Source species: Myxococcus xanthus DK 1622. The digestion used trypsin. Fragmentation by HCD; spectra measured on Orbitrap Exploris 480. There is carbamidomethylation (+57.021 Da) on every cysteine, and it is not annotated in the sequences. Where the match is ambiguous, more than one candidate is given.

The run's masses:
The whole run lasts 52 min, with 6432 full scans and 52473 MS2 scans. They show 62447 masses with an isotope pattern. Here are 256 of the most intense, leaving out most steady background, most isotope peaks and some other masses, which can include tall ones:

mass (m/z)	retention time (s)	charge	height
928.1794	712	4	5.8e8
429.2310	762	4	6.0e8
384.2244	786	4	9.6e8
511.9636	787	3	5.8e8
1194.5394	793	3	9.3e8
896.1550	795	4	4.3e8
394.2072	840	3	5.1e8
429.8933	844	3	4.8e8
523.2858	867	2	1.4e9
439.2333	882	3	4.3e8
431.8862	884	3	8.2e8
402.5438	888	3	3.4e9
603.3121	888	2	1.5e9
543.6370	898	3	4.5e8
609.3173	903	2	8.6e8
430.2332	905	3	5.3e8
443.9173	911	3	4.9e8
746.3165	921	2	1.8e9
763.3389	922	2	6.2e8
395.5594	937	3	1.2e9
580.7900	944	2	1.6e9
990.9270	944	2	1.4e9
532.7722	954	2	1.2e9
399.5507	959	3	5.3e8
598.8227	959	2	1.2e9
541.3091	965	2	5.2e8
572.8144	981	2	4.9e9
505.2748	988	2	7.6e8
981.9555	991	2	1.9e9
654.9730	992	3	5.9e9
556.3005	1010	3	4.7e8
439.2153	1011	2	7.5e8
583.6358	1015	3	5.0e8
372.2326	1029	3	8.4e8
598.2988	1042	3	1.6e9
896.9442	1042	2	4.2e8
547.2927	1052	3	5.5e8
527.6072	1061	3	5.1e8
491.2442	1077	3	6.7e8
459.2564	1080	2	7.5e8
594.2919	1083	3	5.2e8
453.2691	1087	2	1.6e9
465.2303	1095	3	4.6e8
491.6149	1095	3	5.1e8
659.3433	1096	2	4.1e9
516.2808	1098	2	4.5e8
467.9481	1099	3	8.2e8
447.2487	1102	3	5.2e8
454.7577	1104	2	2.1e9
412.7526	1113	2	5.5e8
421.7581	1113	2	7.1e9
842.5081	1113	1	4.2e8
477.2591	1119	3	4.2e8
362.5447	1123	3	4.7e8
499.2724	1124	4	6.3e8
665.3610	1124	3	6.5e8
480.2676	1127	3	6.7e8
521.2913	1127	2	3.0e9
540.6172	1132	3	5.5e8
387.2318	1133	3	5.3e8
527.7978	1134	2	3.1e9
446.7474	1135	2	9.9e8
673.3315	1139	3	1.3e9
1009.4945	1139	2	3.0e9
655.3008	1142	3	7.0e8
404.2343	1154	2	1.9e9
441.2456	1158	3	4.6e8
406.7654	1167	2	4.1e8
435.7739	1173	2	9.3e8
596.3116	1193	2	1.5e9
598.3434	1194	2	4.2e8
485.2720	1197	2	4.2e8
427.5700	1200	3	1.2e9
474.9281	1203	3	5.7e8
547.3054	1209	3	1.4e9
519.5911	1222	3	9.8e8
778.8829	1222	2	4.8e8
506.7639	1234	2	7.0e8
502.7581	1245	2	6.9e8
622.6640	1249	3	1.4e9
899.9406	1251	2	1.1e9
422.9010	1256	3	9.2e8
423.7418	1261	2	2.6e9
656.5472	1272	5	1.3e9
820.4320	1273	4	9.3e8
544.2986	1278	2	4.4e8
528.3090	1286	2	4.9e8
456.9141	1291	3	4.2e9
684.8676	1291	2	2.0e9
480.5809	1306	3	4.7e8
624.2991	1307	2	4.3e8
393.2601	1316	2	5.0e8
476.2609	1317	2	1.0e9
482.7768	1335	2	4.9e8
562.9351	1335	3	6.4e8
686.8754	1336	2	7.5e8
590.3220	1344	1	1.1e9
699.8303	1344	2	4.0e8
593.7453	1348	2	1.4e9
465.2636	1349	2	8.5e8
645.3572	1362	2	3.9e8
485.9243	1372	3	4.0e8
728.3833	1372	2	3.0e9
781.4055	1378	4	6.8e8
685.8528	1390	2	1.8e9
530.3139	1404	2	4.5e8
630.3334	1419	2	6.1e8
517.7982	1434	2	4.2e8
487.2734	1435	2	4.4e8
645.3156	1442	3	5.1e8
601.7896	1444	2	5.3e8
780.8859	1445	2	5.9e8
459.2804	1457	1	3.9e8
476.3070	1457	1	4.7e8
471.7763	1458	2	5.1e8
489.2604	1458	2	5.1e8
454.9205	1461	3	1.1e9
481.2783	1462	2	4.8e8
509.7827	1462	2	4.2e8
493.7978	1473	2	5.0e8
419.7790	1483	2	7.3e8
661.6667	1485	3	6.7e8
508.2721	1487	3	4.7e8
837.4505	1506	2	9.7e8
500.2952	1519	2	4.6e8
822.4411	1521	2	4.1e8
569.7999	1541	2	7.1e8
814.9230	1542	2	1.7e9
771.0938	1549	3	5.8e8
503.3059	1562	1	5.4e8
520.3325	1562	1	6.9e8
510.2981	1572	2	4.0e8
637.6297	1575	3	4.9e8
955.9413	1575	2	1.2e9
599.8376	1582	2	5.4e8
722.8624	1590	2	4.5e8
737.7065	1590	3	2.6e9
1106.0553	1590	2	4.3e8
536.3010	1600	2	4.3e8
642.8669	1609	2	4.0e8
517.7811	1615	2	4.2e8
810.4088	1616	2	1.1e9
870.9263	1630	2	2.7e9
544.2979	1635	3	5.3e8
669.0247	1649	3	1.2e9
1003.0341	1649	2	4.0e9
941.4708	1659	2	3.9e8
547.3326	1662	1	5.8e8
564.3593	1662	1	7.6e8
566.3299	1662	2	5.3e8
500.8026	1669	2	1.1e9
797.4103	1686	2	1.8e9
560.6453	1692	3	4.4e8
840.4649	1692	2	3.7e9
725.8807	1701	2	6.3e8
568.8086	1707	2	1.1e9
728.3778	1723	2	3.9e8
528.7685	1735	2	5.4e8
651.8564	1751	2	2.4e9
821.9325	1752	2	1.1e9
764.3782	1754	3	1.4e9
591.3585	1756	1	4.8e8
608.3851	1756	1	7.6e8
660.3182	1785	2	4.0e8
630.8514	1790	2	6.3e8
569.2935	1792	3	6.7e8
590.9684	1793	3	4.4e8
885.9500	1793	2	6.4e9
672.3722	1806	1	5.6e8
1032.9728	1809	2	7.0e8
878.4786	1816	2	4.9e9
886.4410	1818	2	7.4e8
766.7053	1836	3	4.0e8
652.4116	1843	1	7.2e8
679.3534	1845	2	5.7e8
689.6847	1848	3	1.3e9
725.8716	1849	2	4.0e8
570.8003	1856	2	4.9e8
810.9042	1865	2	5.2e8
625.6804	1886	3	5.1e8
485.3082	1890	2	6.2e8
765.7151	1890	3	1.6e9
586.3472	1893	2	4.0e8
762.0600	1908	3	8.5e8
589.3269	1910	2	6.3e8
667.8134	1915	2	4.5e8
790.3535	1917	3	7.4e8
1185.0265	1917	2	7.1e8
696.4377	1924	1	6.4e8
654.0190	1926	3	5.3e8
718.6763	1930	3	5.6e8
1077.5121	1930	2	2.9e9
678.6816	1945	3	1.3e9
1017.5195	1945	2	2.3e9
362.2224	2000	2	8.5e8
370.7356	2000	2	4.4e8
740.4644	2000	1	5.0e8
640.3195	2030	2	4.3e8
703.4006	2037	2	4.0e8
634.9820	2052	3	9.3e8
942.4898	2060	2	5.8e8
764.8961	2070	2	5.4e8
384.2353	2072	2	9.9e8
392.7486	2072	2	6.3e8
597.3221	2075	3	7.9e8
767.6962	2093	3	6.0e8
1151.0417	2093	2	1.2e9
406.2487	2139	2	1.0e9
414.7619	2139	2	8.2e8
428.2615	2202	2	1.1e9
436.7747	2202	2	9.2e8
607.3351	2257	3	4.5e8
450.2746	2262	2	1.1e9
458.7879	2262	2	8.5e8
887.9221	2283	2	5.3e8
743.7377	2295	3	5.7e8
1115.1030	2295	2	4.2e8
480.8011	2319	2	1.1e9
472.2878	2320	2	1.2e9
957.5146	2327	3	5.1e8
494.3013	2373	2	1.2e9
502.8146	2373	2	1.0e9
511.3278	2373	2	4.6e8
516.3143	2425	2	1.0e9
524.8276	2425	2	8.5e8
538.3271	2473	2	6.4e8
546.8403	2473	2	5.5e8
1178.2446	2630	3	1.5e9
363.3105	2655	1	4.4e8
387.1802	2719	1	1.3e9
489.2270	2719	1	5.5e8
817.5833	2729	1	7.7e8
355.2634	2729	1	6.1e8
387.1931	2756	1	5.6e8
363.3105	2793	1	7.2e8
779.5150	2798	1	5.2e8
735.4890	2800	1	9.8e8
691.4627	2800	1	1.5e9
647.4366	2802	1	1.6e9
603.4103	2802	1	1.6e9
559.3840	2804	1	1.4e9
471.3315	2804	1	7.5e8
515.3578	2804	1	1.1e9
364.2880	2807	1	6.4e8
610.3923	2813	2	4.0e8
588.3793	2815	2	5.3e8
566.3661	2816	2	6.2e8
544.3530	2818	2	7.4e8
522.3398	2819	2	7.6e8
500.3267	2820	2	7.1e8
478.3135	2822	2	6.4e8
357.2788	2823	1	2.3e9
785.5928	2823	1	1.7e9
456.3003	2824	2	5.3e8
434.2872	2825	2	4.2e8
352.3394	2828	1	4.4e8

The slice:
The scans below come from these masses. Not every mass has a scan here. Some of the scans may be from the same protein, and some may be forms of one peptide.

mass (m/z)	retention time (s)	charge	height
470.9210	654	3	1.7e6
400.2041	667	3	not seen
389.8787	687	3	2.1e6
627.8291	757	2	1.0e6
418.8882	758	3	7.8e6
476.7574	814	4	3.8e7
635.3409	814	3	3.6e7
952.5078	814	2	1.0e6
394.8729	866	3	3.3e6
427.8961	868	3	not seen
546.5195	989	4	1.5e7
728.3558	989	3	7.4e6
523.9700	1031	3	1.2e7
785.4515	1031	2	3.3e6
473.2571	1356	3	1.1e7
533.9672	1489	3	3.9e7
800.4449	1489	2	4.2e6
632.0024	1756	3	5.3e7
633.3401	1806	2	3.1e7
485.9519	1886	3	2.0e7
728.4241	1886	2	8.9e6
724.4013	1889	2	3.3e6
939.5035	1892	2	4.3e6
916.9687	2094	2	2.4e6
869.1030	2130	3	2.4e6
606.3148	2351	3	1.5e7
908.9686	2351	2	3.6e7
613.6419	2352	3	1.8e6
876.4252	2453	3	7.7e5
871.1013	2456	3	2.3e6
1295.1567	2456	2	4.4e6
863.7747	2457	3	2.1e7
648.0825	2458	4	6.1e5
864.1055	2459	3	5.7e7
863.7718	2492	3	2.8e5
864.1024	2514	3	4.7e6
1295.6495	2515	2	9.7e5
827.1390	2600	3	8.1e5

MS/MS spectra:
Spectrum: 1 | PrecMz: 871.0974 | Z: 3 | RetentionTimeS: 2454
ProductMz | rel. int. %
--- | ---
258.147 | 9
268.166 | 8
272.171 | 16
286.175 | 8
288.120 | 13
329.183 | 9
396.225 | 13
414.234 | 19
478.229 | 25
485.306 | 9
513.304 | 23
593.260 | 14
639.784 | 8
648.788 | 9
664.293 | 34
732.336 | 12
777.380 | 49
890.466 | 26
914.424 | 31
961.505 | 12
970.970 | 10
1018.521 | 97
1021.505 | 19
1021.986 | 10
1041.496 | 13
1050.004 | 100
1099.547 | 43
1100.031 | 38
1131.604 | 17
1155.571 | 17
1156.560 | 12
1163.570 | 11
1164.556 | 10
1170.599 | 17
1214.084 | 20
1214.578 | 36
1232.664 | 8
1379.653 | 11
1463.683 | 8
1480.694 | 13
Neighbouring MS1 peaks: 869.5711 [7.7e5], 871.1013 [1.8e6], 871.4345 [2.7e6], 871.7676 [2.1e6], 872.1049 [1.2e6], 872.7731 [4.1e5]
Likeliest peptide: AITQVGTISANGDETIGAIIADAMEK, carrying a sodium ion in place of a proton (+21.982 Da) at an undetermined site (0.90)
Assigned peaks: 258.15 y2-18, 268.17 b3-18, 286.18 b3, 329.18 internal TQV, 396.23 b4-18, 414.23 b4, 478.23 y4, 485.31 a5, 513.30 b5, 593.26 y5, 664.29 y6, 777.38 y7, 890.47 y8, 914.42 y18(2+), 961.51 y9, 970.97 y19(2+), 1018.52 y10, 1021.51 y20(2+), 1041.50 y21-17(2+), 1050.00 y21(2+), 1099.55 y22(2+), 1131.60 y11, 1163.57 y23(2+), 1214.08 y24(2+), 1214.58 y24(2+)+i, 1232.66 y12, 1379.65 b14, 1463.68 b15-17, 1480.69 b15

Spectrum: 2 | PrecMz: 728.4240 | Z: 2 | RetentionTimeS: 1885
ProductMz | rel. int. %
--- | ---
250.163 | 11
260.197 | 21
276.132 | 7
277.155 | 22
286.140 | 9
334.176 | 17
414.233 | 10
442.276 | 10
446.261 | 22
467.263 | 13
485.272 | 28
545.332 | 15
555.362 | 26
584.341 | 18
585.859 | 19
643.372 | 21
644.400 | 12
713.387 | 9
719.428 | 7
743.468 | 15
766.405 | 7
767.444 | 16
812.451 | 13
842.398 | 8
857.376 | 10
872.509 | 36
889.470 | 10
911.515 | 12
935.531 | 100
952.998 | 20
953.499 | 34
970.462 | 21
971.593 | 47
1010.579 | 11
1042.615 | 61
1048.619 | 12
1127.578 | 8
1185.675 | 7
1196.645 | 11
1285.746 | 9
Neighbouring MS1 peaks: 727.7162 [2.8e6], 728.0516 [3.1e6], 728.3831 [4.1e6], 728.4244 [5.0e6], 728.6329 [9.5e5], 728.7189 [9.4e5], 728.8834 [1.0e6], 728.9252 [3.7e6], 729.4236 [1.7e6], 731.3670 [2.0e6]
Likeliest peptide: GIDKAVEVVVGELK (0.99)
Assigned peaks: 260.20 y2, 286.14 b3, 414.23 b4, 446.26 y4, 467.26 b5-18, 485.27 b5, 545.33 y5, 584.34 b6, 585.86 y11(2+), 643.37 y12(2+), 644.40 y6, 713.39 b7, 743.47 y7, 812.45 b8, 872.51 y8, 911.52 b9, 1042.62 y10, 1196.65 b12, 1285.75 y12

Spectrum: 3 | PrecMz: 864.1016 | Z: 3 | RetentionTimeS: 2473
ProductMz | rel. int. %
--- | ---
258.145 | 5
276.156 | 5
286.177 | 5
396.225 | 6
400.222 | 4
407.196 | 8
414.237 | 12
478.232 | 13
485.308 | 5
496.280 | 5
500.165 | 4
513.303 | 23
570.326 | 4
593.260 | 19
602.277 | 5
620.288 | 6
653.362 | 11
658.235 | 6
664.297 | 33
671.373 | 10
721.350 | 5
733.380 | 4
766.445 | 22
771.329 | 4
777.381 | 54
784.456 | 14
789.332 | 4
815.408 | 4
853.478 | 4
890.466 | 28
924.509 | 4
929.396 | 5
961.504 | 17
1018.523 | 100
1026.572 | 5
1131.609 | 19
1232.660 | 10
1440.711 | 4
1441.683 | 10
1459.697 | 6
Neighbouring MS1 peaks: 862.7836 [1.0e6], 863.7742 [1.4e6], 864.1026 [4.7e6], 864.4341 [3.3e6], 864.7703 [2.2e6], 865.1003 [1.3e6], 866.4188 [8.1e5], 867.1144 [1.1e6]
Compared with scan 1, the neutral mass is about 20.99 Da lighter. The peaks in common include scan 1's y5, y6, y7, y8, y9, y10, y11 and y12. Moved by the same mass: that scan's b15 to 1459.70.
Likeliest peptide: AITQVGTISAN[Deamidated]GDETIGAIIADAMEK (0.90)
Assigned peaks: 258.15 y2-18, 276.16 y2, 286.18 b3, 396.23 b4-18, 407.20 y3, 414.24 b4, 478.23 y4, 485.31 a5, 496.28 b5-17, 513.30 b5, 570.33 b6, 593.26 y5, 653.36 b7-18, 664.30 y6, 671.37 b7, 766.45 b8-18, 777.38 y7, 784.46 b8, 853.48 b9-18, 890.47 y8, 924.51 b10-18, 961.50 y9, 1018.52 y10, 1131.61 y11, 1232.66 y12, 1441.68 b15-18, 1459.70 b15

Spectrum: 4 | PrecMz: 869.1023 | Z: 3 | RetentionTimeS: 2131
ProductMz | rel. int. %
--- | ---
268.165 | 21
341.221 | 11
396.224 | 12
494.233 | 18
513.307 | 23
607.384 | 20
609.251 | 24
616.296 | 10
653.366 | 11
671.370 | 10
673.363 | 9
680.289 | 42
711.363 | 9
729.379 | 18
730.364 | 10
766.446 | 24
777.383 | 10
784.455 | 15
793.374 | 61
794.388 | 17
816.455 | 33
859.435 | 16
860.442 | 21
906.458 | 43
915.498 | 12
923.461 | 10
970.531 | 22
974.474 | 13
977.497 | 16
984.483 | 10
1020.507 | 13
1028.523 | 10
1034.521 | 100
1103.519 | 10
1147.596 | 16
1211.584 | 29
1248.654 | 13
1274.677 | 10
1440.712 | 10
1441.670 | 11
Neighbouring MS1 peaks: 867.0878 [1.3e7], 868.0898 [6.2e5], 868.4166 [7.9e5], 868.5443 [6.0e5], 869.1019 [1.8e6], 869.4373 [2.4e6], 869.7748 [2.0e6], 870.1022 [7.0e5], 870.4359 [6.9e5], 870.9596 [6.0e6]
Against scan 3, this peptide measures about 15.00 Da heavier. Shared peaks include that scan's b5, b7 and b8.
Likeliest peptide: AITQVGTISANGDETIGAIIADAM[Oxidation]EK (0.90)
Assigned peaks: 268.17 b3-18, 396.22 b4-18, 494.23 y4, 513.31 b5, 609.25 y5, 616.30 y6-64, 653.37 b7-18, 671.37 b7, 680.29 y6, 729.38 y7-64, 766.45 b8-18, 784.46 b8, 793.37 y7, 906.46 y8, 977.50 y9, 1034.52 y10, 1147.60 y11, 1211.58 b13-17, 1248.65 y12, 1440.71 b15-18, 1441.67 b15-17

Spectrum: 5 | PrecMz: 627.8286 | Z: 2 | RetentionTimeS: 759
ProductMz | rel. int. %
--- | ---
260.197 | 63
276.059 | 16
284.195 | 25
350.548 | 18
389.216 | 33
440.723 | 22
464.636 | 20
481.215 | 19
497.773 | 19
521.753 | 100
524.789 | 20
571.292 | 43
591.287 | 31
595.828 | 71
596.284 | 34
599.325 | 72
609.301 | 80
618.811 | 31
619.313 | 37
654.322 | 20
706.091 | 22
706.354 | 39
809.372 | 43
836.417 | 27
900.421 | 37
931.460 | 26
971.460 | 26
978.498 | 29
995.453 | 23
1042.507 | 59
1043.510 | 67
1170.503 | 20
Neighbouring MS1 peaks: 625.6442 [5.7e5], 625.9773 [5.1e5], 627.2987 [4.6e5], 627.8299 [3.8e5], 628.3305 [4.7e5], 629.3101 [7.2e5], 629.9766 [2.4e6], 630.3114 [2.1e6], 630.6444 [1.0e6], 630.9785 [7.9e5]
Likeliest peptide: LVAAGHSPM[Oxidation]DLK (0.99)
Assigned peaks: 260.20 y2, 284.20 b3, 440.72 b9(2+), 521.75 y10(2+), 571.29 y11(2+), 595.83 precursor-64(2+), 619.31 y5, 706.35 y6, 900.42 y8, 931.46 b10-64, 971.46 y9, 978.50 y10-64, 995.45 b10, 1042.51 y10, 1043.51 y10+i

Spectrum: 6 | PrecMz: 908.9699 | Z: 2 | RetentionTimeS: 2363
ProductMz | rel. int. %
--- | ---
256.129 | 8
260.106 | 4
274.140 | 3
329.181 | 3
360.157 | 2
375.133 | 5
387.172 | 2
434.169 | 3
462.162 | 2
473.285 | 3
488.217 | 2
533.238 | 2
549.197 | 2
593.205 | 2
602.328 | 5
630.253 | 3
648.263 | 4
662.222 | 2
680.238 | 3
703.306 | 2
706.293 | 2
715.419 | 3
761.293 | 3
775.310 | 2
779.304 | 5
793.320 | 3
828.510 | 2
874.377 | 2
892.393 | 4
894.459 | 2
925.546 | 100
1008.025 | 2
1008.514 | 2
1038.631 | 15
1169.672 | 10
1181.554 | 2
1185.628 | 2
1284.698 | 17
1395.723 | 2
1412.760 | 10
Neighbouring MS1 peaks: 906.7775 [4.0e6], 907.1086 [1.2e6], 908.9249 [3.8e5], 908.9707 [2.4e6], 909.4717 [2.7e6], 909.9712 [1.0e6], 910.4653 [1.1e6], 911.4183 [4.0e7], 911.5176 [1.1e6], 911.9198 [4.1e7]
Likeliest peptide: VSSMQDMIPLLEQVAR (0.99)
Assigned peaks: 256.13 b3-18, 260.11 internal MQ, 274.14 b3, 360.16 internal DMI, 375.13 internal MQD, 387.17 b4-18, 434.17 internal SSMQ, 462.16 internal SMQD, 473.29 y4, 488.22 internal QDMI, 533.24 b5, 602.33 y5, 630.25 b6-18, 648.26 b6, 715.42 y6, 761.29 b7-18, 779.30 b7, 874.38 b8-18, 892.39 b8, 925.55 y8, 1038.63 y9, 1169.67 y10, 1284.70 y11, 1395.72 y12-17, 1412.76 y12

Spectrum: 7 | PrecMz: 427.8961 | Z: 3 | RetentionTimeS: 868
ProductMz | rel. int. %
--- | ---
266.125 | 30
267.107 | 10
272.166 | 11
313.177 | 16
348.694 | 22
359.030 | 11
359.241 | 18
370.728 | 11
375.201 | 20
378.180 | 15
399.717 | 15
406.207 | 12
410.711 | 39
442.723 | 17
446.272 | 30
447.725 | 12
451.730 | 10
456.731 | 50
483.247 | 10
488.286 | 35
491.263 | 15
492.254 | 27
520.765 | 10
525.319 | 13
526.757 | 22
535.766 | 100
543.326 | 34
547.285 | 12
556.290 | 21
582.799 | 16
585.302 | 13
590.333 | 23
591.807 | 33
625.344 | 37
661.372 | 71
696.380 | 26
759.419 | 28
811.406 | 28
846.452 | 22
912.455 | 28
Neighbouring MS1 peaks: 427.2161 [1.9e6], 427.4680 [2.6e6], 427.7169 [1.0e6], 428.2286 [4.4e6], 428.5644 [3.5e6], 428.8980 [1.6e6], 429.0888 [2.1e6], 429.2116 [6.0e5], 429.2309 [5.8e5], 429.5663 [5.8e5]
Likeliest peptide: VAAGHSPMDLKR (0.99)
Assigned peaks: 483.25 y8-18(2+), 492.25 y8(2+), 520.77 y9(2+), 547.29 y10-18(2+), 556.29 y10(2+), 582.80 y11-18(2+), 591.81 y11(2+), 759.42 y6, 846.45 y7

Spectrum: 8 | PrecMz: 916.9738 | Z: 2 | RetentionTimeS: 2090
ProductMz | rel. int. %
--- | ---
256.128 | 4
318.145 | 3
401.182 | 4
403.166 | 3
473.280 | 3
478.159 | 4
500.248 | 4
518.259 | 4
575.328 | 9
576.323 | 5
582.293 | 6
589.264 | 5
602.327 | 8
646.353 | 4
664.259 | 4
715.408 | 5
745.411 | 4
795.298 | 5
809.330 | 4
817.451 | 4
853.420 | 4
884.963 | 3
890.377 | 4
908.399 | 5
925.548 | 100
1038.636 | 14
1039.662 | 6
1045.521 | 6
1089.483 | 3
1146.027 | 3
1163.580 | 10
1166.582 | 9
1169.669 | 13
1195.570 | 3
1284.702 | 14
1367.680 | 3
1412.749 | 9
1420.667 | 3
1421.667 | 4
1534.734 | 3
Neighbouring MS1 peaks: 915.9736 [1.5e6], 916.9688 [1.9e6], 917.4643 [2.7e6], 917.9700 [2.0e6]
Relative to scan 6, the neutral mass is about 16.01 Da heavier. The peaks in common include that scan's y4, y5, y6, y8, y9, y10, y11 and y12. Moved by the same mass: that scan's b6 to 664.26, b7 to 795.30, b8 to 908.40.
Likeliest peptide: VSSM[Oxidation]QDMIPLLEQVAR (0.90)
Assigned peaks: 256.13 b3-18, 403.17 b4-18, 473.28 y4, 478.16 internal SM[Oxidation]QD, 576.32 y10-18(2+), 602.33 y5, 664.26 b6, 715.41 y6, 795.30 b7, 884.96 precursor-64(2+), 890.38 b8-18, 908.40 b8, 925.55 y8, 1038.64 y9, 1169.67 y10, 1284.70 y11, 1412.75 y12

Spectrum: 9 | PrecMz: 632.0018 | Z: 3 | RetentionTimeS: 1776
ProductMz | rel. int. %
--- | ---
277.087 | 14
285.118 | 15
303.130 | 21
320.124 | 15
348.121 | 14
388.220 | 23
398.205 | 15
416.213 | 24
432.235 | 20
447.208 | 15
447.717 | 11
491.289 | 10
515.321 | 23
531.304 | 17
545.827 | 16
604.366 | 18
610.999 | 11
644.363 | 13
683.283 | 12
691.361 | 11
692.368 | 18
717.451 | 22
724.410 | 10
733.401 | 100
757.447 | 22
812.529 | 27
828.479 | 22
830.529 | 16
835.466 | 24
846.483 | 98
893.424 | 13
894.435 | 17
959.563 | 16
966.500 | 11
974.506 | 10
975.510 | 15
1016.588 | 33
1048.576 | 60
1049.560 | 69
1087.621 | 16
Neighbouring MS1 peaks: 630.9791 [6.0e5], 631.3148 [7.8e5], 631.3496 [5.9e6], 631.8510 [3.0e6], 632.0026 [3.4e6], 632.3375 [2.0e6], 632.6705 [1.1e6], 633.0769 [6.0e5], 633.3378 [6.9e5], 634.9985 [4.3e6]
Likeliest peptide: M[Oxidation]EAVLEDPYILISEKK (0.99)
Assigned peaks: 277.09 b2, 320.12 a3, 348.12 b3, 491.29 y4, 545.83 y9(2+), 604.37 y5, 717.45 y6, 724.41 y12(2+), 812.53 y7-18, 830.53 y7
Probable second peptide in the scan: SSAGLLTTVAWR (2+, m/z 631.35): 303.13 b4, 416.21 b5, 432.24 y3, 531.30 y4, 733.40 y6, 846.48 y7, 959.56 y8, 1016.59 y9, 1087.62 y10

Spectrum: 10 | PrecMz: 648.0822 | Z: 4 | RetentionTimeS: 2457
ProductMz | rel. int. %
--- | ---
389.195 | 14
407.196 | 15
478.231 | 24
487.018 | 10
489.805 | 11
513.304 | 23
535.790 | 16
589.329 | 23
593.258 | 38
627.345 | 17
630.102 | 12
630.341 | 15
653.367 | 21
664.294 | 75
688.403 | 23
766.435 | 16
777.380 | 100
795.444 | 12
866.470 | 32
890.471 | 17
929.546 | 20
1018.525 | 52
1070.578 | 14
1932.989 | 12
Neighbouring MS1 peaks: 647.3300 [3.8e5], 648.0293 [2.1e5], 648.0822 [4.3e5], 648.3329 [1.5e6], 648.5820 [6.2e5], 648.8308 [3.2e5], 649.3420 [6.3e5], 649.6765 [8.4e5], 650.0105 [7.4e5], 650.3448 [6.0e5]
Compared with scan 3, this peptide measures about 0.98 Da lighter. The peaks in common include that scan's b5, y3, y4, y5, y6, y7, y8 and y10.
Likeliest peptide: AITQVGTISANGDETIGAIIADAMEK (0.90)
Assigned peaks: 389.20 y7(2+), 407.20 y3, 478.23 y4, 513.30 b5, 593.26 y5, 653.37 b7-18, 664.29 y6, 777.38 y7, 890.47 y8, 1018.53 y10
Probable second peptide in the scan: RIDIEPAAFGALVTELAR (3+, m/z 648.03): 589.33 y5, 627.35 b5, 688.40 y6, 866.47 b8, 929.55 y9

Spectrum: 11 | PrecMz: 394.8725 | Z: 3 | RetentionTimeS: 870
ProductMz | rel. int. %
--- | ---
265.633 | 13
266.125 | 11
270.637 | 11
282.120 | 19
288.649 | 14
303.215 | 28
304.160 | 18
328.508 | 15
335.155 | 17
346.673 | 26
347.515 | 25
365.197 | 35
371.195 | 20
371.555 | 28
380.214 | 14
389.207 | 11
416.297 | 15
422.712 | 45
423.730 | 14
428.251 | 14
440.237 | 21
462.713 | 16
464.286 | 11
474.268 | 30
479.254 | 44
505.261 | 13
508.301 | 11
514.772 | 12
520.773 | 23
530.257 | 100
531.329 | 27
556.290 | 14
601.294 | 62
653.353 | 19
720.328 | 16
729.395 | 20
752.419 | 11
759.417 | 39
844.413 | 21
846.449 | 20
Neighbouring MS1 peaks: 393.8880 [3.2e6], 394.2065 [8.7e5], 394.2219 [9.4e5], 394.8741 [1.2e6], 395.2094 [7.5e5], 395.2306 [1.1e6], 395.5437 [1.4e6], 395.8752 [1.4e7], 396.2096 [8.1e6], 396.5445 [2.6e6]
Against scan 7, this peptide measures about 99.07 Da lighter. Shared peaks include that scan's y6, y7, y9(2+) and y10(2+).
Likeliest peptide: AAGHSPMDLKR (0.99)
Assigned peaks: 266.13 internal AGH, 282.12 internal GHS, 303.22 y2, 328.51 y8(3+), 347.52 y9(3+), 371.20 y10(3+), 380.21 y6(2+), 416.30 y3, 423.73 y7(2+), 520.77 y9(2+), 531.33 y4, 556.29 y10(2+), 759.42 y6, 846.45 y7

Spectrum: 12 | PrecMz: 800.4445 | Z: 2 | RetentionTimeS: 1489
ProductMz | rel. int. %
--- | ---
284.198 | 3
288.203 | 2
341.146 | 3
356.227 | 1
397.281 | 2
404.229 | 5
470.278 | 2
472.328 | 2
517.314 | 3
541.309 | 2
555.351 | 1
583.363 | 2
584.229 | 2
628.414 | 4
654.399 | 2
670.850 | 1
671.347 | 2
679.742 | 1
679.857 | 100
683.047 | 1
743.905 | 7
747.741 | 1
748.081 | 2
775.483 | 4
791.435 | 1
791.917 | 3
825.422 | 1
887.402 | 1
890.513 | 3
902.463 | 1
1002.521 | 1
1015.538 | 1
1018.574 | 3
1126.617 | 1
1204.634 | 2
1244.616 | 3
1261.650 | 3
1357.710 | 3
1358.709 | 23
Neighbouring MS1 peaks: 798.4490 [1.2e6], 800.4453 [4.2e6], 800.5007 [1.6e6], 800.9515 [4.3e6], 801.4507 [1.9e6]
Likeliest peptide: LKPGGEQDFGVAIIR (0.99)
Assigned peaks: 284.20 internal VAI, 288.20 y2, 341.15 internal PGGE, 397.28 internal VAII, 472.33 y4, 584.23 internal PGGEQD, 628.41 y6, 670.85 y13-18(2+), 671.35 y13-17(2+), 679.86 y13(2+), 743.91 y14(2+), 775.48 y7, 791.44 precursor-18(2+), 825.42 b8, 890.51 y8, 1018.57 y9, 1204.63 y11, 1244.62 y12-17, 1261.65 y12, 1358.71 y13

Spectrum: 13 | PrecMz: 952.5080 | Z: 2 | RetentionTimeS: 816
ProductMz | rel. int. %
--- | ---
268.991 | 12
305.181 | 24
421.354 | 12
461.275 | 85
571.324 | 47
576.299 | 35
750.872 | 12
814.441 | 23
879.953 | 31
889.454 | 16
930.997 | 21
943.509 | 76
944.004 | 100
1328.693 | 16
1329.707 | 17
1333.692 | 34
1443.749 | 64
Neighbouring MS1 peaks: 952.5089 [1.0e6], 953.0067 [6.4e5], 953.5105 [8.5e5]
Likeliest peptide: RVTVDKDNTTVVDGVGTK (0.90)
Assigned peaks: 305.18 y3, 461.28 y5, 571.32 b5, 576.30 y6, 750.87 b14(2+), 814.44 b7, 943.51 precursor-18(2+), 944.00 precursor-17(2+), 1328.69 b12, 1329.71 b12+i, 1333.69 y13, 1443.75 b13

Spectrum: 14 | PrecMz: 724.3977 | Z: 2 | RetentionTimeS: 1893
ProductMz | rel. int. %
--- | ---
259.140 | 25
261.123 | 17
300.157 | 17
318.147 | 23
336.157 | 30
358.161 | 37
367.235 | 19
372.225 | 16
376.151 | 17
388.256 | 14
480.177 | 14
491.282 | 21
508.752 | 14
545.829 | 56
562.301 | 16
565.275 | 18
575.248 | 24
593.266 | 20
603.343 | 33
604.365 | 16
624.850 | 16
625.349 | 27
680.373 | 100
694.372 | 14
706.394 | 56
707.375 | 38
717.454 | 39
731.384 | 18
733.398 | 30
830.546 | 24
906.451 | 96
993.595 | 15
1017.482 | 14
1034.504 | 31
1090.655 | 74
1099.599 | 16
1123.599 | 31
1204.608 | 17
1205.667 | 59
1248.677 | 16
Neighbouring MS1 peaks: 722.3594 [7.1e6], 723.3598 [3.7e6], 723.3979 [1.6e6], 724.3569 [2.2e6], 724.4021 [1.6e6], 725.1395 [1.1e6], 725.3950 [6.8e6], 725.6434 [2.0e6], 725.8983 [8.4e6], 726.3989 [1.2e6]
Against scan 9, this peptide measures about 446.20 Da lighter. Recurring here: that scan's y4, y5, y6, y7 and y9(2+).
Likeliest peptide: LEDPYILISEKK (0.90)
Assigned peaks: 358.16 b3, 376.15 internal DPY, 491.28 y4, 545.83 y9(2+), 603.34 y10(2+), 604.37 y5, 717.45 y6, 830.55 y7, 993.60 y8, 1090.66 y9, 1205.67 y10

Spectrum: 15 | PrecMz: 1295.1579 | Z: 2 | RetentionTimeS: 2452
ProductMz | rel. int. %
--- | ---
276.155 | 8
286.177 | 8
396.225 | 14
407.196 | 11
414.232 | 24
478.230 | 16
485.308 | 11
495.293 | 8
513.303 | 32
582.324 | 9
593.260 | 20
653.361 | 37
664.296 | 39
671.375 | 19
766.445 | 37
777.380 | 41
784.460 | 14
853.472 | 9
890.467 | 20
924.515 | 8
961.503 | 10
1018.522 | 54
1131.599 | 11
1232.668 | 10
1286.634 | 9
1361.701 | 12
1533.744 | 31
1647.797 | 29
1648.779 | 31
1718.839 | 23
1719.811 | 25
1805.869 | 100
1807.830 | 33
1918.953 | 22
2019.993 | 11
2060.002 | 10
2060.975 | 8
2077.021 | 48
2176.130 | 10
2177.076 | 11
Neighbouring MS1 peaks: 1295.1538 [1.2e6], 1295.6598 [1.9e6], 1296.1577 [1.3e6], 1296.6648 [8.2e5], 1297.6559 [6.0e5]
The same neutral mass as scan 10, at another charge and at about the same time. Shared peaks include scan 10's b5, y3, y4, y5, y6, y7, y8 and y10.
Likeliest peptide: AITQVGTISANGDETIGAIIADAMEK (0.99)
Assigned peaks: 276.16 y2, 286.18 b3, 396.23 b4-18, 407.20 y3, 414.23 b4, 478.23 y4, 485.31 a5, 495.29 b5-18, 513.30 b5, 593.26 y5, 653.36 b7-18, 664.30 y6, 671.38 b7, 766.45 b8-18, 777.38 y7, 784.46 b8, 853.47 b9-18, 890.47 y8, 924.52 b10-18, 961.50 y9, 1018.52 y10, 1131.60 y11, 1232.67 y12, 1286.63 precursor-17(2+), 1361.70 y13, 1533.74 y15, 1647.80 y16, 1718.84 y17, 1805.87 y18, 1918.95 y19, 2019.99 y20, 2060.00 y21-17, 2077.02 y21

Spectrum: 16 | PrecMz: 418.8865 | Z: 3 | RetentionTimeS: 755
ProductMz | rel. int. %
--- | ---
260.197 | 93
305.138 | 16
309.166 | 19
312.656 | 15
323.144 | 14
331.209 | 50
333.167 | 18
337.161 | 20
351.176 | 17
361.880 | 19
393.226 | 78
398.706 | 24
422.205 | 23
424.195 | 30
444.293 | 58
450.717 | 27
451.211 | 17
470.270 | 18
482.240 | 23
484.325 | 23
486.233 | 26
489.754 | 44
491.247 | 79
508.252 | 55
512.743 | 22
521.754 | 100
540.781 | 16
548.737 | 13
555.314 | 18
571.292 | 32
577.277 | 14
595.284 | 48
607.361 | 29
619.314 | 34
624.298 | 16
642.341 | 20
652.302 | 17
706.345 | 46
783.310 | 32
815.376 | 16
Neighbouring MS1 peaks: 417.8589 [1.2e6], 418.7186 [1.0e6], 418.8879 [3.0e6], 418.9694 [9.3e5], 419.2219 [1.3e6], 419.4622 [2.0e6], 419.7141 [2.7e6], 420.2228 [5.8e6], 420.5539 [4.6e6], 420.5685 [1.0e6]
The same neutral mass as scan 5, at another charge and at about the same time. The peaks in common include that scan's y2, y5, y6, y10(2+) and y11(2+).
Likeliest peptide: LVAAGHSPM[Oxidation]DLK (0.99)
Assigned peaks: 260.20 y2, 337.16 internal AAGH, 422.21 y7(2+), 450.72 y8(2+), 486.23 y9(2+), 489.75 y10-64(2+), 512.74 y10-18(2+), 521.75 y10(2+), 555.31 y5-64, 571.29 y11(2+), 619.31 y5, 706.35 y6

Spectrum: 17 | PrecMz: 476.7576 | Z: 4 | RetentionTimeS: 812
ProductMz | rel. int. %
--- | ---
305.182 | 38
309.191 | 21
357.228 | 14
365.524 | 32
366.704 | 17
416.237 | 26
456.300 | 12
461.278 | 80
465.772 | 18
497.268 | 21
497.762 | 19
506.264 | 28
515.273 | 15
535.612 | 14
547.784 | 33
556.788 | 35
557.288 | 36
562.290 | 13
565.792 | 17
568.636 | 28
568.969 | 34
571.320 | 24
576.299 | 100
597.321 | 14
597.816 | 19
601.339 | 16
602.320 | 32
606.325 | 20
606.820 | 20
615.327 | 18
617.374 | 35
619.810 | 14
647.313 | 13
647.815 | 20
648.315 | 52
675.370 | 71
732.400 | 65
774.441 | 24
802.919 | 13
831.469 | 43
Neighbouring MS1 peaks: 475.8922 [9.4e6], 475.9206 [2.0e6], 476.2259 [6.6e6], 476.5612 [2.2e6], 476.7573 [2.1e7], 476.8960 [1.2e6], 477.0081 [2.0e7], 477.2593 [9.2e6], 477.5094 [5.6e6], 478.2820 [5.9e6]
Same neutral mass as scan 13, at another charge and at about the same time. Shared peaks include that scan's b5, y3, y5 and y6.
Likeliest peptide: RVTVDKDNTTVVDGVGTK (0.99)
Assigned peaks: 305.18 y3, 357.23 b3, 456.30 b4, 461.28 y5, 506.26 b9-18(2+), 515.27 b9(2+), 556.79 b10-18(2+), 557.29 b10-17(2+), 565.79 b10(2+), 571.32 b5, 576.30 y6, 606.33 b11-18(2+), 606.82 b11-17(2+), 615.33 b11(2+), 675.37 y7, 774.44 y8

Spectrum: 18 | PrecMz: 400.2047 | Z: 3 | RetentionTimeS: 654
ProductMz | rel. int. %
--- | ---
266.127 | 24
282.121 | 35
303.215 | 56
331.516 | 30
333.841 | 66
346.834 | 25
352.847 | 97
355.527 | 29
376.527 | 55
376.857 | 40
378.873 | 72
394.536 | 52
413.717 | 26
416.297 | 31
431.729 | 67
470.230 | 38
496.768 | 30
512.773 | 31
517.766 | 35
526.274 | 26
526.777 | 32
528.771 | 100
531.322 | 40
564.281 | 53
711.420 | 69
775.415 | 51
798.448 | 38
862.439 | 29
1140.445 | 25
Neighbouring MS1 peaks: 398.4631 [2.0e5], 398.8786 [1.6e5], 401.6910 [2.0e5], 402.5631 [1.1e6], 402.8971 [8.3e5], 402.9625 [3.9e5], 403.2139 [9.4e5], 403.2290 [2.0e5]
Against scan 11, this peptide measures about 16.00 Da heavier. The peaks in common include that scan's y2, y3 and y4. Shifted by that mass, divided by the ion's charge: scan 11's y6 to 775.42, y7 to 862.44, y7(2+) to 431.73, y8(3+) to 333.84, y9(2+) to 528.77.
Likeliest peptide: AAGHSPM[Oxidation]DLKR (0.95)
Assigned peaks: 266.13 internal AGH, 282.12 internal GHS, 303.22 y2, 333.84 y8(3+), 352.85 y9(3+), 376.53 y10(3+), 378.87 precursor-64(3+), 394.54 precursor-17(3+), 416.30 y3, 431.73 y7(2+), 496.77 y9-64(2+), 528.77 y9(2+), 531.32 y4, 564.28 y10(2+), 775.42 y6, 798.45 y7-64, 862.44 y7

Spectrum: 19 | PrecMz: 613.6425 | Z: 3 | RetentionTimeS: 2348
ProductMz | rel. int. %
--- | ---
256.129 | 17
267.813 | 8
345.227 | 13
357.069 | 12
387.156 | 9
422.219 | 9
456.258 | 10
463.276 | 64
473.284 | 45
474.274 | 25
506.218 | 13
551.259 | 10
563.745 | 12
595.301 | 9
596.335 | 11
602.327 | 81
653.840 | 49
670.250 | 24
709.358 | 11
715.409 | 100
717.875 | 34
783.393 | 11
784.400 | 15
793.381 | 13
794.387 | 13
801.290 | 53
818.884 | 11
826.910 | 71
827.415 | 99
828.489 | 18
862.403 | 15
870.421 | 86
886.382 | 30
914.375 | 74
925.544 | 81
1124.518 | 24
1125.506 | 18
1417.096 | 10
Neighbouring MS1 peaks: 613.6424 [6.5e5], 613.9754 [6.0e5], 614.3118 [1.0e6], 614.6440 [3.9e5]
Relative to scan 6, the neutral mass is about 21.98 Da heavier. Recurring here: scan 6's y4, y5, y6 and y8. Moved by the same mass: scan 6's b6 to 670.25, b7 to 801.29, b8 to 914.38.
Likeliest peptide: VSSMQDMIPLLEQVAR + a sodium ion in place of a proton (+21.982 Da) (site open) (0.90)
Assigned peaks: 256.13 b3-18, 345.23 y3, 456.26 y4-17, 463.28 y8(2+), 473.28 y4, 602.33 y5, 653.84 y11(2+), 670.25 b6, 709.36 y12-17(2+), 715.41 y6, 717.88 y12(2+), 783.39 y13(2+), 801.29 b7, 826.91 y14(2+), 827.42 y14(2+)+i, 828.49 y7, 870.42 y15(2+), 886.38 a8, 914.38 b8, 925.54 y8, 1124.52 b10

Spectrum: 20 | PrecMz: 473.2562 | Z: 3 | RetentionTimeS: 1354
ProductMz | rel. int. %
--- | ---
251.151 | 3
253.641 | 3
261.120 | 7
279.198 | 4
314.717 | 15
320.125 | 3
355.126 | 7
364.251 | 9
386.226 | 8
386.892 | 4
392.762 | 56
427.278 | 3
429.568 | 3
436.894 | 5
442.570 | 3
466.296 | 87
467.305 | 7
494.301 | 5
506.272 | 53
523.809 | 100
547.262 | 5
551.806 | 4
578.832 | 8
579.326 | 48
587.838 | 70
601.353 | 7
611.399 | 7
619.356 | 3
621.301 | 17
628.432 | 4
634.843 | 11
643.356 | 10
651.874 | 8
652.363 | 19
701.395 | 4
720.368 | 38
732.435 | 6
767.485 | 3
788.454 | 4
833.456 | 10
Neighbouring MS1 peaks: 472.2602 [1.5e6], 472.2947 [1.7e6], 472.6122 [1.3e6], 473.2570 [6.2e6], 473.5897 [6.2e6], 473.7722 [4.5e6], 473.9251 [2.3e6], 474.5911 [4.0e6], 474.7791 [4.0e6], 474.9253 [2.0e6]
Likeliest peptide: GGEQDFGVAIIRR (0.99)
Assigned peaks: 279.20 y4(2+), 314.72 y5(2+), 320.13 internal DFG, 355.13 b4-17, 364.25 y6(2+), 392.76 y7(2+), 427.28 y3-17, 466.30 y8(2+), 523.81 y9(2+), 578.83 y10-18(2+), 579.33 y10-17(2+), 587.84 y10(2+), 611.40 y5-17, 628.43 y5, 643.36 y11-18(2+), 652.36 y11(2+), 767.49 y7-17

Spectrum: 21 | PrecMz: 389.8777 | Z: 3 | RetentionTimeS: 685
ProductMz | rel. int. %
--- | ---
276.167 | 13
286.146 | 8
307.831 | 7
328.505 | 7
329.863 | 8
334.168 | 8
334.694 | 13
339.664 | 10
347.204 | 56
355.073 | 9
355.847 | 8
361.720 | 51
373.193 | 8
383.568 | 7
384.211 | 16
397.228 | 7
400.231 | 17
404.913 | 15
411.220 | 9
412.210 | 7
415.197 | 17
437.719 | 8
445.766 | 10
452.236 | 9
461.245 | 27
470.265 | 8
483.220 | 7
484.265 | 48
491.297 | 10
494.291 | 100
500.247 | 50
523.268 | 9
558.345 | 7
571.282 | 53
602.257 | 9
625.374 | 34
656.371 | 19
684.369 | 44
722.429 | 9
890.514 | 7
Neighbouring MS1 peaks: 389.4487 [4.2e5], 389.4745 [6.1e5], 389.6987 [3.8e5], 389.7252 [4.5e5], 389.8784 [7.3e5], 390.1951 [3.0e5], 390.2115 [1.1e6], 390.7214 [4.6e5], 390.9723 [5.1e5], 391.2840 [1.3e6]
Likeliest peptide: RVEDALHATR (0.99)
Assigned peaks: 276.17 y2, 286.15 b5(2+), 334.69 y6(2+), 347.20 y3, 411.22 b7(2+), 483.22 b4-17, 484.27 y4, 500.25 b4, 571.28 b5, 656.37 a6, 684.37 b6

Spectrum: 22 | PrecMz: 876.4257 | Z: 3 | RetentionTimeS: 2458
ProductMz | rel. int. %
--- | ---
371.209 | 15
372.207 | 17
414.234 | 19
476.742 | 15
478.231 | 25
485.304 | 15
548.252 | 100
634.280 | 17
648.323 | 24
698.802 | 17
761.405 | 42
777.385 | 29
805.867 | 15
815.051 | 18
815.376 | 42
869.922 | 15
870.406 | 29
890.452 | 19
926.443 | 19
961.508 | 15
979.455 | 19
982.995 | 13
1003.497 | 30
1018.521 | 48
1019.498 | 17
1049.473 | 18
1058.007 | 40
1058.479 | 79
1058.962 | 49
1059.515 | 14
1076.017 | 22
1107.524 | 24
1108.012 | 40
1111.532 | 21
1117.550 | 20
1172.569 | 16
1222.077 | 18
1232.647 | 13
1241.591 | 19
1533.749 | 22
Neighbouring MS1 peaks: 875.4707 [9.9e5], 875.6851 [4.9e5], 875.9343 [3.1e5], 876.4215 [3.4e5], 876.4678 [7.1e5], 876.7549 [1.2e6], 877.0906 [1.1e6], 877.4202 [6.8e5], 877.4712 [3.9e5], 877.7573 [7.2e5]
Likeliest peptide: AITQVGTISANGDETIGAIIADAMEK with a potassium ion in place of a proton (+37.956 Da) (unlocalised) (0.40)
Assigned peaks: 414.23 b4, 478.23 y4, 777.39 y7, 815.05 y24(3+), 870.41 precursor-18(3+), 890.45 y8, 961.51 y9, 1018.52 y10, 1049.47 y21-17(2+), 1058.01 y21(2+), 1107.52 y22(2+), 1222.08 y24(2+), 1232.65 y12

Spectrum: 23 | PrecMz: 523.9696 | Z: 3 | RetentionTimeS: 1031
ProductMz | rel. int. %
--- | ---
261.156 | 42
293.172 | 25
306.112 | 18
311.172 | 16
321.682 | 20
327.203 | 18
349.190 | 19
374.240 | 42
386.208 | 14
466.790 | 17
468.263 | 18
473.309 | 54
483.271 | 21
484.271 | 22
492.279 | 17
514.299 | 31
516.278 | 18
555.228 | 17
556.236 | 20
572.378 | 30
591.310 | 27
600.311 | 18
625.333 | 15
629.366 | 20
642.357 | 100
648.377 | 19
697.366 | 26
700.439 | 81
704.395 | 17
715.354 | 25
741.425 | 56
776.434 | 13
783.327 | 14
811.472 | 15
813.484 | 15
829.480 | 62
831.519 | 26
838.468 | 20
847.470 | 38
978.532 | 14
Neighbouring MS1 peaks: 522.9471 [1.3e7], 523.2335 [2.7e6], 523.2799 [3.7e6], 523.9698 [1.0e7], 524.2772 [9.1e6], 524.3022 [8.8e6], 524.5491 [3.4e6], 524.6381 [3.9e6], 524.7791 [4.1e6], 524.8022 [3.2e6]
Likeliest peptide: KIASNAGVEGAVVINK (0.99)
Assigned peaks: 261.16 y2, 293.17 b6(2+), 321.68 b7(2+), 327.20 internal VIN, 374.24 y3, 473.31 y4, 514.30 b5, 572.38 y5, 625.33 b7-17, 642.36 b7, 700.44 y7, 741.43 b8, 811.47 y8-18, 829.48 y8

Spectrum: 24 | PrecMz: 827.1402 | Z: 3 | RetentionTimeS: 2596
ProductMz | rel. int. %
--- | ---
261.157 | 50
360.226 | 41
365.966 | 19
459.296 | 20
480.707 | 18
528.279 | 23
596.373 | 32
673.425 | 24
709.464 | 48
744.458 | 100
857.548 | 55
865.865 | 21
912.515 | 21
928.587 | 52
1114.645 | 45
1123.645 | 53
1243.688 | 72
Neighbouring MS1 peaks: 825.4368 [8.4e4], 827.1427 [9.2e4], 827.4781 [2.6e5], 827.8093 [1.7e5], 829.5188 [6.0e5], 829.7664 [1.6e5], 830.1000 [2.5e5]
Likeliest peptide: SGKPLIIIADDIEGEALATLVVNK (0.99)
Assigned peaks: 261.16 y2, 360.23 y3, 459.30 y4, 596.37 b6, 673.43 y6, 709.46 b7, 744.46 y7, 857.55 y8, 928.59 y9, 1114.65 y11, 1123.65 b11, 1243.69 y12

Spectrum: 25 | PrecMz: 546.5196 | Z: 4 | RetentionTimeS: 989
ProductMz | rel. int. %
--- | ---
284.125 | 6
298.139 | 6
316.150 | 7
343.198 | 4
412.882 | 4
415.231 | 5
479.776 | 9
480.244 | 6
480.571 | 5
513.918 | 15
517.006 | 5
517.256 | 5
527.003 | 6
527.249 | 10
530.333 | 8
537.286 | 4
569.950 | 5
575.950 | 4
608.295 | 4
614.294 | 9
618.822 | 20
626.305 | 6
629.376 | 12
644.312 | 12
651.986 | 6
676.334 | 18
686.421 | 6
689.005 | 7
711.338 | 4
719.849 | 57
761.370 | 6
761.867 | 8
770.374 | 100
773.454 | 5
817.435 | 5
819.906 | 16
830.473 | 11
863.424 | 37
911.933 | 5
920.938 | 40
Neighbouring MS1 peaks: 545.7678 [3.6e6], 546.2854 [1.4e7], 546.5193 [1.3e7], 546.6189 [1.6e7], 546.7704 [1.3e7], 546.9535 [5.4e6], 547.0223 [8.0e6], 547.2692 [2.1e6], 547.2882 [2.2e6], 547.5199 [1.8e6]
Likeliest peptide: TQIDSVTSDYDREKLQER (0.99)
Assigned peaks: 298.14 internal IDS-18, 316.15 internal IDS, 343.20 b3, 412.88 y9(3+), 479.78 y7(2+), 513.92 y12(3+), 527.25 b5-18, 537.29 y8(2+), 575.95 y14(3+), 614.29 y15(3+), 618.82 y9(2+), 651.99 y16(3+), 676.33 y10(2+), 711.34 y11-17(2+), 719.85 y11(2+), 761.37 y12-18(2+), 761.87 y12-17(2+), 770.37 y12(2+), 819.91 y13(2+), 863.42 y14(2+), 911.93 y15-18(2+), 920.94 y15(2+)
Probable second peptide in the scan: GRGGGTGTYGSGVGVLGGK (3+, m/z 546.29): 530.33 y6, 644.31 b8, 686.42 y8, 773.45 y9, 830.47 y10

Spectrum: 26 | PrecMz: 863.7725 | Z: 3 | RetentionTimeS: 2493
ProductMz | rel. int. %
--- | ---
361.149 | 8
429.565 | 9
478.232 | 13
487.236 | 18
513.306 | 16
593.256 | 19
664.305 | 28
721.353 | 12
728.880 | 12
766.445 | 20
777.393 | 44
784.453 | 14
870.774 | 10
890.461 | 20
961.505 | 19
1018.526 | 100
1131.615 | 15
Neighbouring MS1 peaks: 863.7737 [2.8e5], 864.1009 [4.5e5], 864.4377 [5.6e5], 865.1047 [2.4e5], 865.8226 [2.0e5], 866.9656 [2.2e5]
Same neutral mass as scan 10, at another charge. Shared peaks include that scan's b5, y4, y5, y6, y7, y8 and y10.
Likeliest peptide: AITQVGTISANGDETIGAIIADAMEK (0.90)
Assigned peaks: 478.23 y4, 513.31 b5, 593.26 y5, 664.31 y6, 766.45 b8-18, 777.39 y7, 784.45 b8, 890.46 y8, 961.51 y9, 1018.53 y10, 1131.62 y11

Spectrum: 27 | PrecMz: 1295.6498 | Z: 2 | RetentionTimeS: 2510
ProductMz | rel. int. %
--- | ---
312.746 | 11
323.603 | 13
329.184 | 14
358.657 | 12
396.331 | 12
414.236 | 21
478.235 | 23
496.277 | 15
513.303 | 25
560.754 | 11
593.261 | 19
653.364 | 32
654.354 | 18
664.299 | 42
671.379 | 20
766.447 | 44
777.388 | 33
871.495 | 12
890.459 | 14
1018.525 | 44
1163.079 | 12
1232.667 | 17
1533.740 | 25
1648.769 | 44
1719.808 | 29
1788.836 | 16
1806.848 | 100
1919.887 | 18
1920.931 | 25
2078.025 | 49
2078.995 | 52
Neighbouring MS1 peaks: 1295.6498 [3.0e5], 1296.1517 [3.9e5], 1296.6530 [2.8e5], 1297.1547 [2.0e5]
Same neutral mass as scan 3, at another charge. Recurring here: scan 3's b7, y4, y5, y6, y7, y8, y10 and y12.
Likeliest peptide: AITQVGTISAN[Deamidated]GDETIGAIIADAMEK (0.98)
Assigned peaks: 329.18 internal TQV, 414.24 b4, 478.24 y4, 496.28 b5-17, 513.30 b5, 593.26 y5, 653.36 b7-18, 654.35 b7-17, 664.30 y6, 671.38 b7, 766.45 b8-18, 777.39 y7, 871.50 b9, 890.46 y8, 1018.53 y10, 1232.67 y12, 1533.74 y15, 1648.77 y16, 1719.81 y17, 1788.84 y18-18, 1806.85 y18, 2078.03 y21

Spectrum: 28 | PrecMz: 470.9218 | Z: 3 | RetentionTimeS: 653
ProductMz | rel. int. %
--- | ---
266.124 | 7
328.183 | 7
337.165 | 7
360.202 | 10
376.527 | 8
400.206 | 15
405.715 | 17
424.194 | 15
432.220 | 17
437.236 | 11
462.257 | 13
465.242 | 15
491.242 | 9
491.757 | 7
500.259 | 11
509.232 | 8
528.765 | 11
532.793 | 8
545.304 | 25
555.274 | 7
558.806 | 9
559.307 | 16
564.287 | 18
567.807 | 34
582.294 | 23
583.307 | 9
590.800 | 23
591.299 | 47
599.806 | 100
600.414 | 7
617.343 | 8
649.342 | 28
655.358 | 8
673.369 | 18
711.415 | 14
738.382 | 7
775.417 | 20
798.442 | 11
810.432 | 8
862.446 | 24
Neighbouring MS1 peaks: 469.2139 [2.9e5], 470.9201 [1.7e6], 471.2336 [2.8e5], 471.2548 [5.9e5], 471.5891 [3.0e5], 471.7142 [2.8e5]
Relative to scan 5, this peptide measures about 156.10 Da heavier. Shifted by that mass, divided by the ion's charge: scan 5's y5 to 775.42 (y6 here), y6 to 862.45 (y7 here), y10(2+) to 599.81 (y11(2+) here), y11(2+) to 649.34 (y12(2+) here).
Likeliest peptide: LVAAGHSPM[Oxidation]DLKR (0.99)
Assigned peaks: 266.12 internal AGH, 337.17 internal AAGH, 376.53 y10(3+), 400.21 y11(3+), 465.24 precursor-17(3+), 500.26 y8(2+), 528.77 y9(2+), 555.27 y10-18(2+), 564.29 y10(2+), 567.81 y11-64(2+), 590.80 y11-18(2+), 591.30 y11-17(2+), 599.81 y11(2+), 617.34 y12-64(2+), 649.34 y12(2+), 711.42 y6-64, 775.42 y6, 862.45 y7

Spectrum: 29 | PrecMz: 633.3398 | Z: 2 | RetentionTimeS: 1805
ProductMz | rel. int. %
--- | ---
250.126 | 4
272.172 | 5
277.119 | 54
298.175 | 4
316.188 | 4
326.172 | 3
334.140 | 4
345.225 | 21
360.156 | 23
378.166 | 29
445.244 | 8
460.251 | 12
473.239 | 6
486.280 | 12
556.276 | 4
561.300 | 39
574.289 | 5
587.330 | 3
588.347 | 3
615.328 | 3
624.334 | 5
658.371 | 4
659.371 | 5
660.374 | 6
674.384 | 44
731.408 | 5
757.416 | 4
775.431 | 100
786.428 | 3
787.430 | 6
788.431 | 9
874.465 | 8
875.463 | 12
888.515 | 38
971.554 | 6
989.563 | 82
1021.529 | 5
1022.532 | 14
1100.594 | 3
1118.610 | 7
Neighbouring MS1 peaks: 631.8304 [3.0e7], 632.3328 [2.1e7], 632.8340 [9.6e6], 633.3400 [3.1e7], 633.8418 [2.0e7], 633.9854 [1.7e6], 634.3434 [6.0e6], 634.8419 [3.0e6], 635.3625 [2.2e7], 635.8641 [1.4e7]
Likeliest peptide: FETLTLTDLGR (0.99)
Assigned peaks: 277.12 b2, 298.18 internal TLT-18, 316.19 internal TLT, 345.23 y3, 360.16 b3-18, 378.17 b3, 460.25 y4, 473.24 b4-18, 486.28 y9-18(2+), 561.30 y5, 574.29 b5-18, 624.33 precursor-18(2+), 674.38 y6, 757.42 y7-18, 775.43 y7, 888.52 y8, 971.55 y9-18, 989.56 y9, 1100.59 y10-18, 1118.61 y10

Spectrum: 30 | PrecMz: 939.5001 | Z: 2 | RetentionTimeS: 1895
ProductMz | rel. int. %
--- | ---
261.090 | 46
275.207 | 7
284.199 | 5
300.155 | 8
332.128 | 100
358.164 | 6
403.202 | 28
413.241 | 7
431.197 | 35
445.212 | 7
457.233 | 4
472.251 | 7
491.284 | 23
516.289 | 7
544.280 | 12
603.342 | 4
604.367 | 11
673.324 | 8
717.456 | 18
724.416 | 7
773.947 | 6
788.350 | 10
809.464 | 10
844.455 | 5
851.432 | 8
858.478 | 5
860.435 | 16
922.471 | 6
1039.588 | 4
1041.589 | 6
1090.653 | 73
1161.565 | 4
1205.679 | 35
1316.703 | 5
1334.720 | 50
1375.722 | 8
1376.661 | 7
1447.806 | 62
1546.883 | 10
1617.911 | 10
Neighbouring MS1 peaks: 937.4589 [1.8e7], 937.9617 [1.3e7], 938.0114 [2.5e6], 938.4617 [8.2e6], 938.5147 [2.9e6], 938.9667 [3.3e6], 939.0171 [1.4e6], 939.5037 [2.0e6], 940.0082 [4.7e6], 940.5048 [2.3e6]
Compared with scan 9, the neutral mass is about 16.00 Da lighter. Recurring here: that scan's y4, y5 and y6. Moved by the same mass: scan 9's b2 to 261.09, b3 to 332.13.
Likeliest peptide: MEAVLEDPYILISEKK (0.99)
Assigned peaks: 261.09 b2, 275.21 y2, 284.20 internal AVL, 300.16 internal EAV, 332.13 b3, 358.16 internal LED, 403.20 a4, 413.24 internal EAVL, 431.20 b4, 457.23 internal VLED, 491.28 y4, 516.29 a5, 544.28 b5, 603.34 y10(2+), 604.37 y5, 673.32 b6, 717.46 y6, 773.95 y13(2+), 788.35 b7, 809.46 y14(2+), 1090.65 y9, 1205.68 y10, 1316.70 y11-18, 1334.72 y11, 1447.81 y12, 1546.88 y13, 1617.91 y14

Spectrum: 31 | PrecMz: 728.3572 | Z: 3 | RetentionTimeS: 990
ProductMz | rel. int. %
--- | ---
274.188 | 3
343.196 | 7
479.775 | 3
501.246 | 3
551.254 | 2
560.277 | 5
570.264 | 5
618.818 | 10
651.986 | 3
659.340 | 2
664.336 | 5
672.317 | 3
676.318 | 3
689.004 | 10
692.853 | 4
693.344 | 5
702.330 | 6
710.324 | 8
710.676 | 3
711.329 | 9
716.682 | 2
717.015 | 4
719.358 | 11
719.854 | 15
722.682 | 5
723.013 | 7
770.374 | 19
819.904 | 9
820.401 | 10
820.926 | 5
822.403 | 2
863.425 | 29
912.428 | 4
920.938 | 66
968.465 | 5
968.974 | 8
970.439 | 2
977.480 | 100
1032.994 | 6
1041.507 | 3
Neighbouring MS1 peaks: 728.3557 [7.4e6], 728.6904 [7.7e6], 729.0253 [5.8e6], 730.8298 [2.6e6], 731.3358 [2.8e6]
The same neutral mass as scan 25, at another charge and at about the same time. The peaks in common include scan 25's y7(2+), y9(2+), y11(2+), y12(2+), y13(2+), y14(2+), y15(2+) and y16(3+).
Likeliest peptide: TQIDSVTSDYDREKLQER (0.99)
Assigned peaks: 343.20 b3, 479.78 y7(2+), 618.82 y9(2+), 651.99 y16(3+), 711.33 y11-17(2+), 719.85 y11(2+), 722.68 precursor-17(3+), 723.01 precursor-17(3+)+i, 770.37 y12(2+), 819.90 y13(2+), 820.40 y13(2+)+i, 863.43 y14(2+), 912.43 y15-17(2+), 920.94 y15(2+), 968.47 y16-18(2+), 968.97 y16-17(2+), 977.48 y16(2+), 1032.99 y17-17(2+), 1041.51 y17(2+)

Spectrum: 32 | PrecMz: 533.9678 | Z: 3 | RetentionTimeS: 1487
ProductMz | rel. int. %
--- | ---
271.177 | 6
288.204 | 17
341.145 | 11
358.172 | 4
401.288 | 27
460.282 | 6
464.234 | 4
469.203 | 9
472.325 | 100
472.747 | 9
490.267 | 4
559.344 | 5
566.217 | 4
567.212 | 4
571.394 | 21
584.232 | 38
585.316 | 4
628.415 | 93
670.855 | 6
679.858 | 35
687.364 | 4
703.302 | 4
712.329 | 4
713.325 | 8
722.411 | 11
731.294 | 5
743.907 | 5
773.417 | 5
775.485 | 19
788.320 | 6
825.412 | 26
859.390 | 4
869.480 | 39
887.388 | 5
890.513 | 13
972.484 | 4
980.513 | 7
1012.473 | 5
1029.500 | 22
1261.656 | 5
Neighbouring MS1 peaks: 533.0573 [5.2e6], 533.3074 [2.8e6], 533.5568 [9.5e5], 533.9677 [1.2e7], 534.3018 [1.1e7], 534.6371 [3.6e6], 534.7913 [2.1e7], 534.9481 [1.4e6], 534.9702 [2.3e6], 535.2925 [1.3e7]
The same neutral mass as scan 12, in a different charge state and at about the same time. Shared peaks include that scan's y2, y4, y6, y7, y8, y12, y13(2+) and y14(2+).
Likeliest peptide: LKPGGEQDFGVAIIR (0.99)
Assigned peaks: 271.18 y2-17, 288.20 y2, 341.15 internal PGGE, 401.29 y3, 469.20 internal PGGEQ, 472.33 y4, 571.39 y5, 584.23 internal PGGEQD, 628.42 y6, 670.86 y13-18(2+), 679.86 y13(2+), 743.91 y14(2+), 775.49 y7, 825.41 b8, 890.51 y8, 972.48 b9, 1012.47 b10-17, 1029.50 b10, 1261.66 y12

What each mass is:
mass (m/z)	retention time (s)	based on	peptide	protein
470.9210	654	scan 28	LVAAGHSPM[Oxidation]DLKR	groEL1
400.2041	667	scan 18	AAGHSPM[Oxidation]DLKR	groEL1
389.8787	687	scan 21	RVEDALHATR	groEL1
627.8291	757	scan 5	LVAAGHSPM[Oxidation]DLK	groEL1
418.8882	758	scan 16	LVAAGHSPM[Oxidation]DLK	groEL1
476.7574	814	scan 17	RVTVDKDNTTVVDGVGTK	groEL1
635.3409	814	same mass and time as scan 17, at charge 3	RVTVDKDNTTVVDGVGTK	groEL1
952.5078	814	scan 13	RVTVDKDNTTVVDGVGTK	groEL1
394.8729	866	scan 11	AAGHSPMDLKR	groEL1
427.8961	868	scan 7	VAAGHSPMDLKR	groEL1
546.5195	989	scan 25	TQIDSVTSDYDREKLQER	groEL1
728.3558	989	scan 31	TQIDSVTSDYDREKLQER	groEL1
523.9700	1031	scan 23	KIASNAGVEGAVVINK	groEL1
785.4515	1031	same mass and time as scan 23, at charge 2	KIASNAGVEGAVVINK	groEL1
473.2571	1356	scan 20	GGEQDFGVAIIRR	groEL1
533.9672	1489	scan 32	LKPGGEQDFGVAIIR	groEL1
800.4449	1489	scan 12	LKPGGEQDFGVAIIR	groEL1
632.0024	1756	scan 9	M[Oxidation]EAVLEDPYILISEKK	groEL1
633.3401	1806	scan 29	FETLTLTDLGR	groEL1
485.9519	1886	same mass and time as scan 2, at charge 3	GIDKAVEVVVGELK	groEL1
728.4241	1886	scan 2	GIDKAVEVVVGELK	groEL1
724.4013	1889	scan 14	LEDPYILISEKK	groEL1
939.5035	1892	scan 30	MEAVLEDPYILISEKK	groEL1
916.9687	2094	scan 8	VSSM[Oxidation]QDMIPLLEQVAR	groEL1
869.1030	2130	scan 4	AITQVGTISANGDETIGAIIADAM[Oxidation]EK	groEL1
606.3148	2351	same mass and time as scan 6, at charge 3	VSSMQDMIPLLEQVAR	groEL1
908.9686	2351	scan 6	VSSMQDMIPLLEQVAR	groEL1
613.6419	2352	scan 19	VSSMQDMIPLLEQVAR with a sodium ion in place of a proton (+21.982 Da); the site is not settled	groEL1
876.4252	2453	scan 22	AITQVGTISANGDETIGAIIADAMEK and a potassium ion in place of a proton (+37.956 Da), position not fixed by the fragments (only a guess)	groEL1, if the peptide is right
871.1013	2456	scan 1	AITQVGTISANGDETIGAIIADAMEK and a sodium ion in place of a proton (+21.982 Da), position not fixed by the fragments	groEL1
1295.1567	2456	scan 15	AITQVGTISANGDETIGAIIADAMEK	groEL1
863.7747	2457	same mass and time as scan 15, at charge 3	AITQVGTISANGDETIGAIIADAMEK	groEL1
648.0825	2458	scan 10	AITQVGTISANGDETIGAIIADAMEK	groEL1
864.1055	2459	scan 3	AITQVGTISAN[Deamidated]GDETIGAIIADAMEK	groEL1
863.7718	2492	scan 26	AITQVGTISANGDETIGAIIADAMEK	groEL1
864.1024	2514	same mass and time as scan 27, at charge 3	AITQVGTISAN[Deamidated]GDETIGAIIADAMEK	groEL1
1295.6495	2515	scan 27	AITQVGTISAN[Deamidated]GDETIGAIIADAMEK	groEL1
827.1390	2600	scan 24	SGKPLIIIADDIEGEALATLVVNK	groEL1

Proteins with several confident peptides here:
- Scans 1, 2, 3, 4, 5, 6, 7, 8, 9, 10, 11, 12, 13, 14, 15, 16, 17, 18, 19, 20, 21, 23, 24, 25, 26, 27, 28, 29, 30, 31 and 32: 17 peptides of Chaperonin GroEL 1 (groEL1, Q1D3Y5). These scans cover residues 106-132, 143-168, 211-266, 309-319, 322-339, 351-368, 395-404, 429-444 and 452-467 of its 547 residues. Scan 22 may belong here too.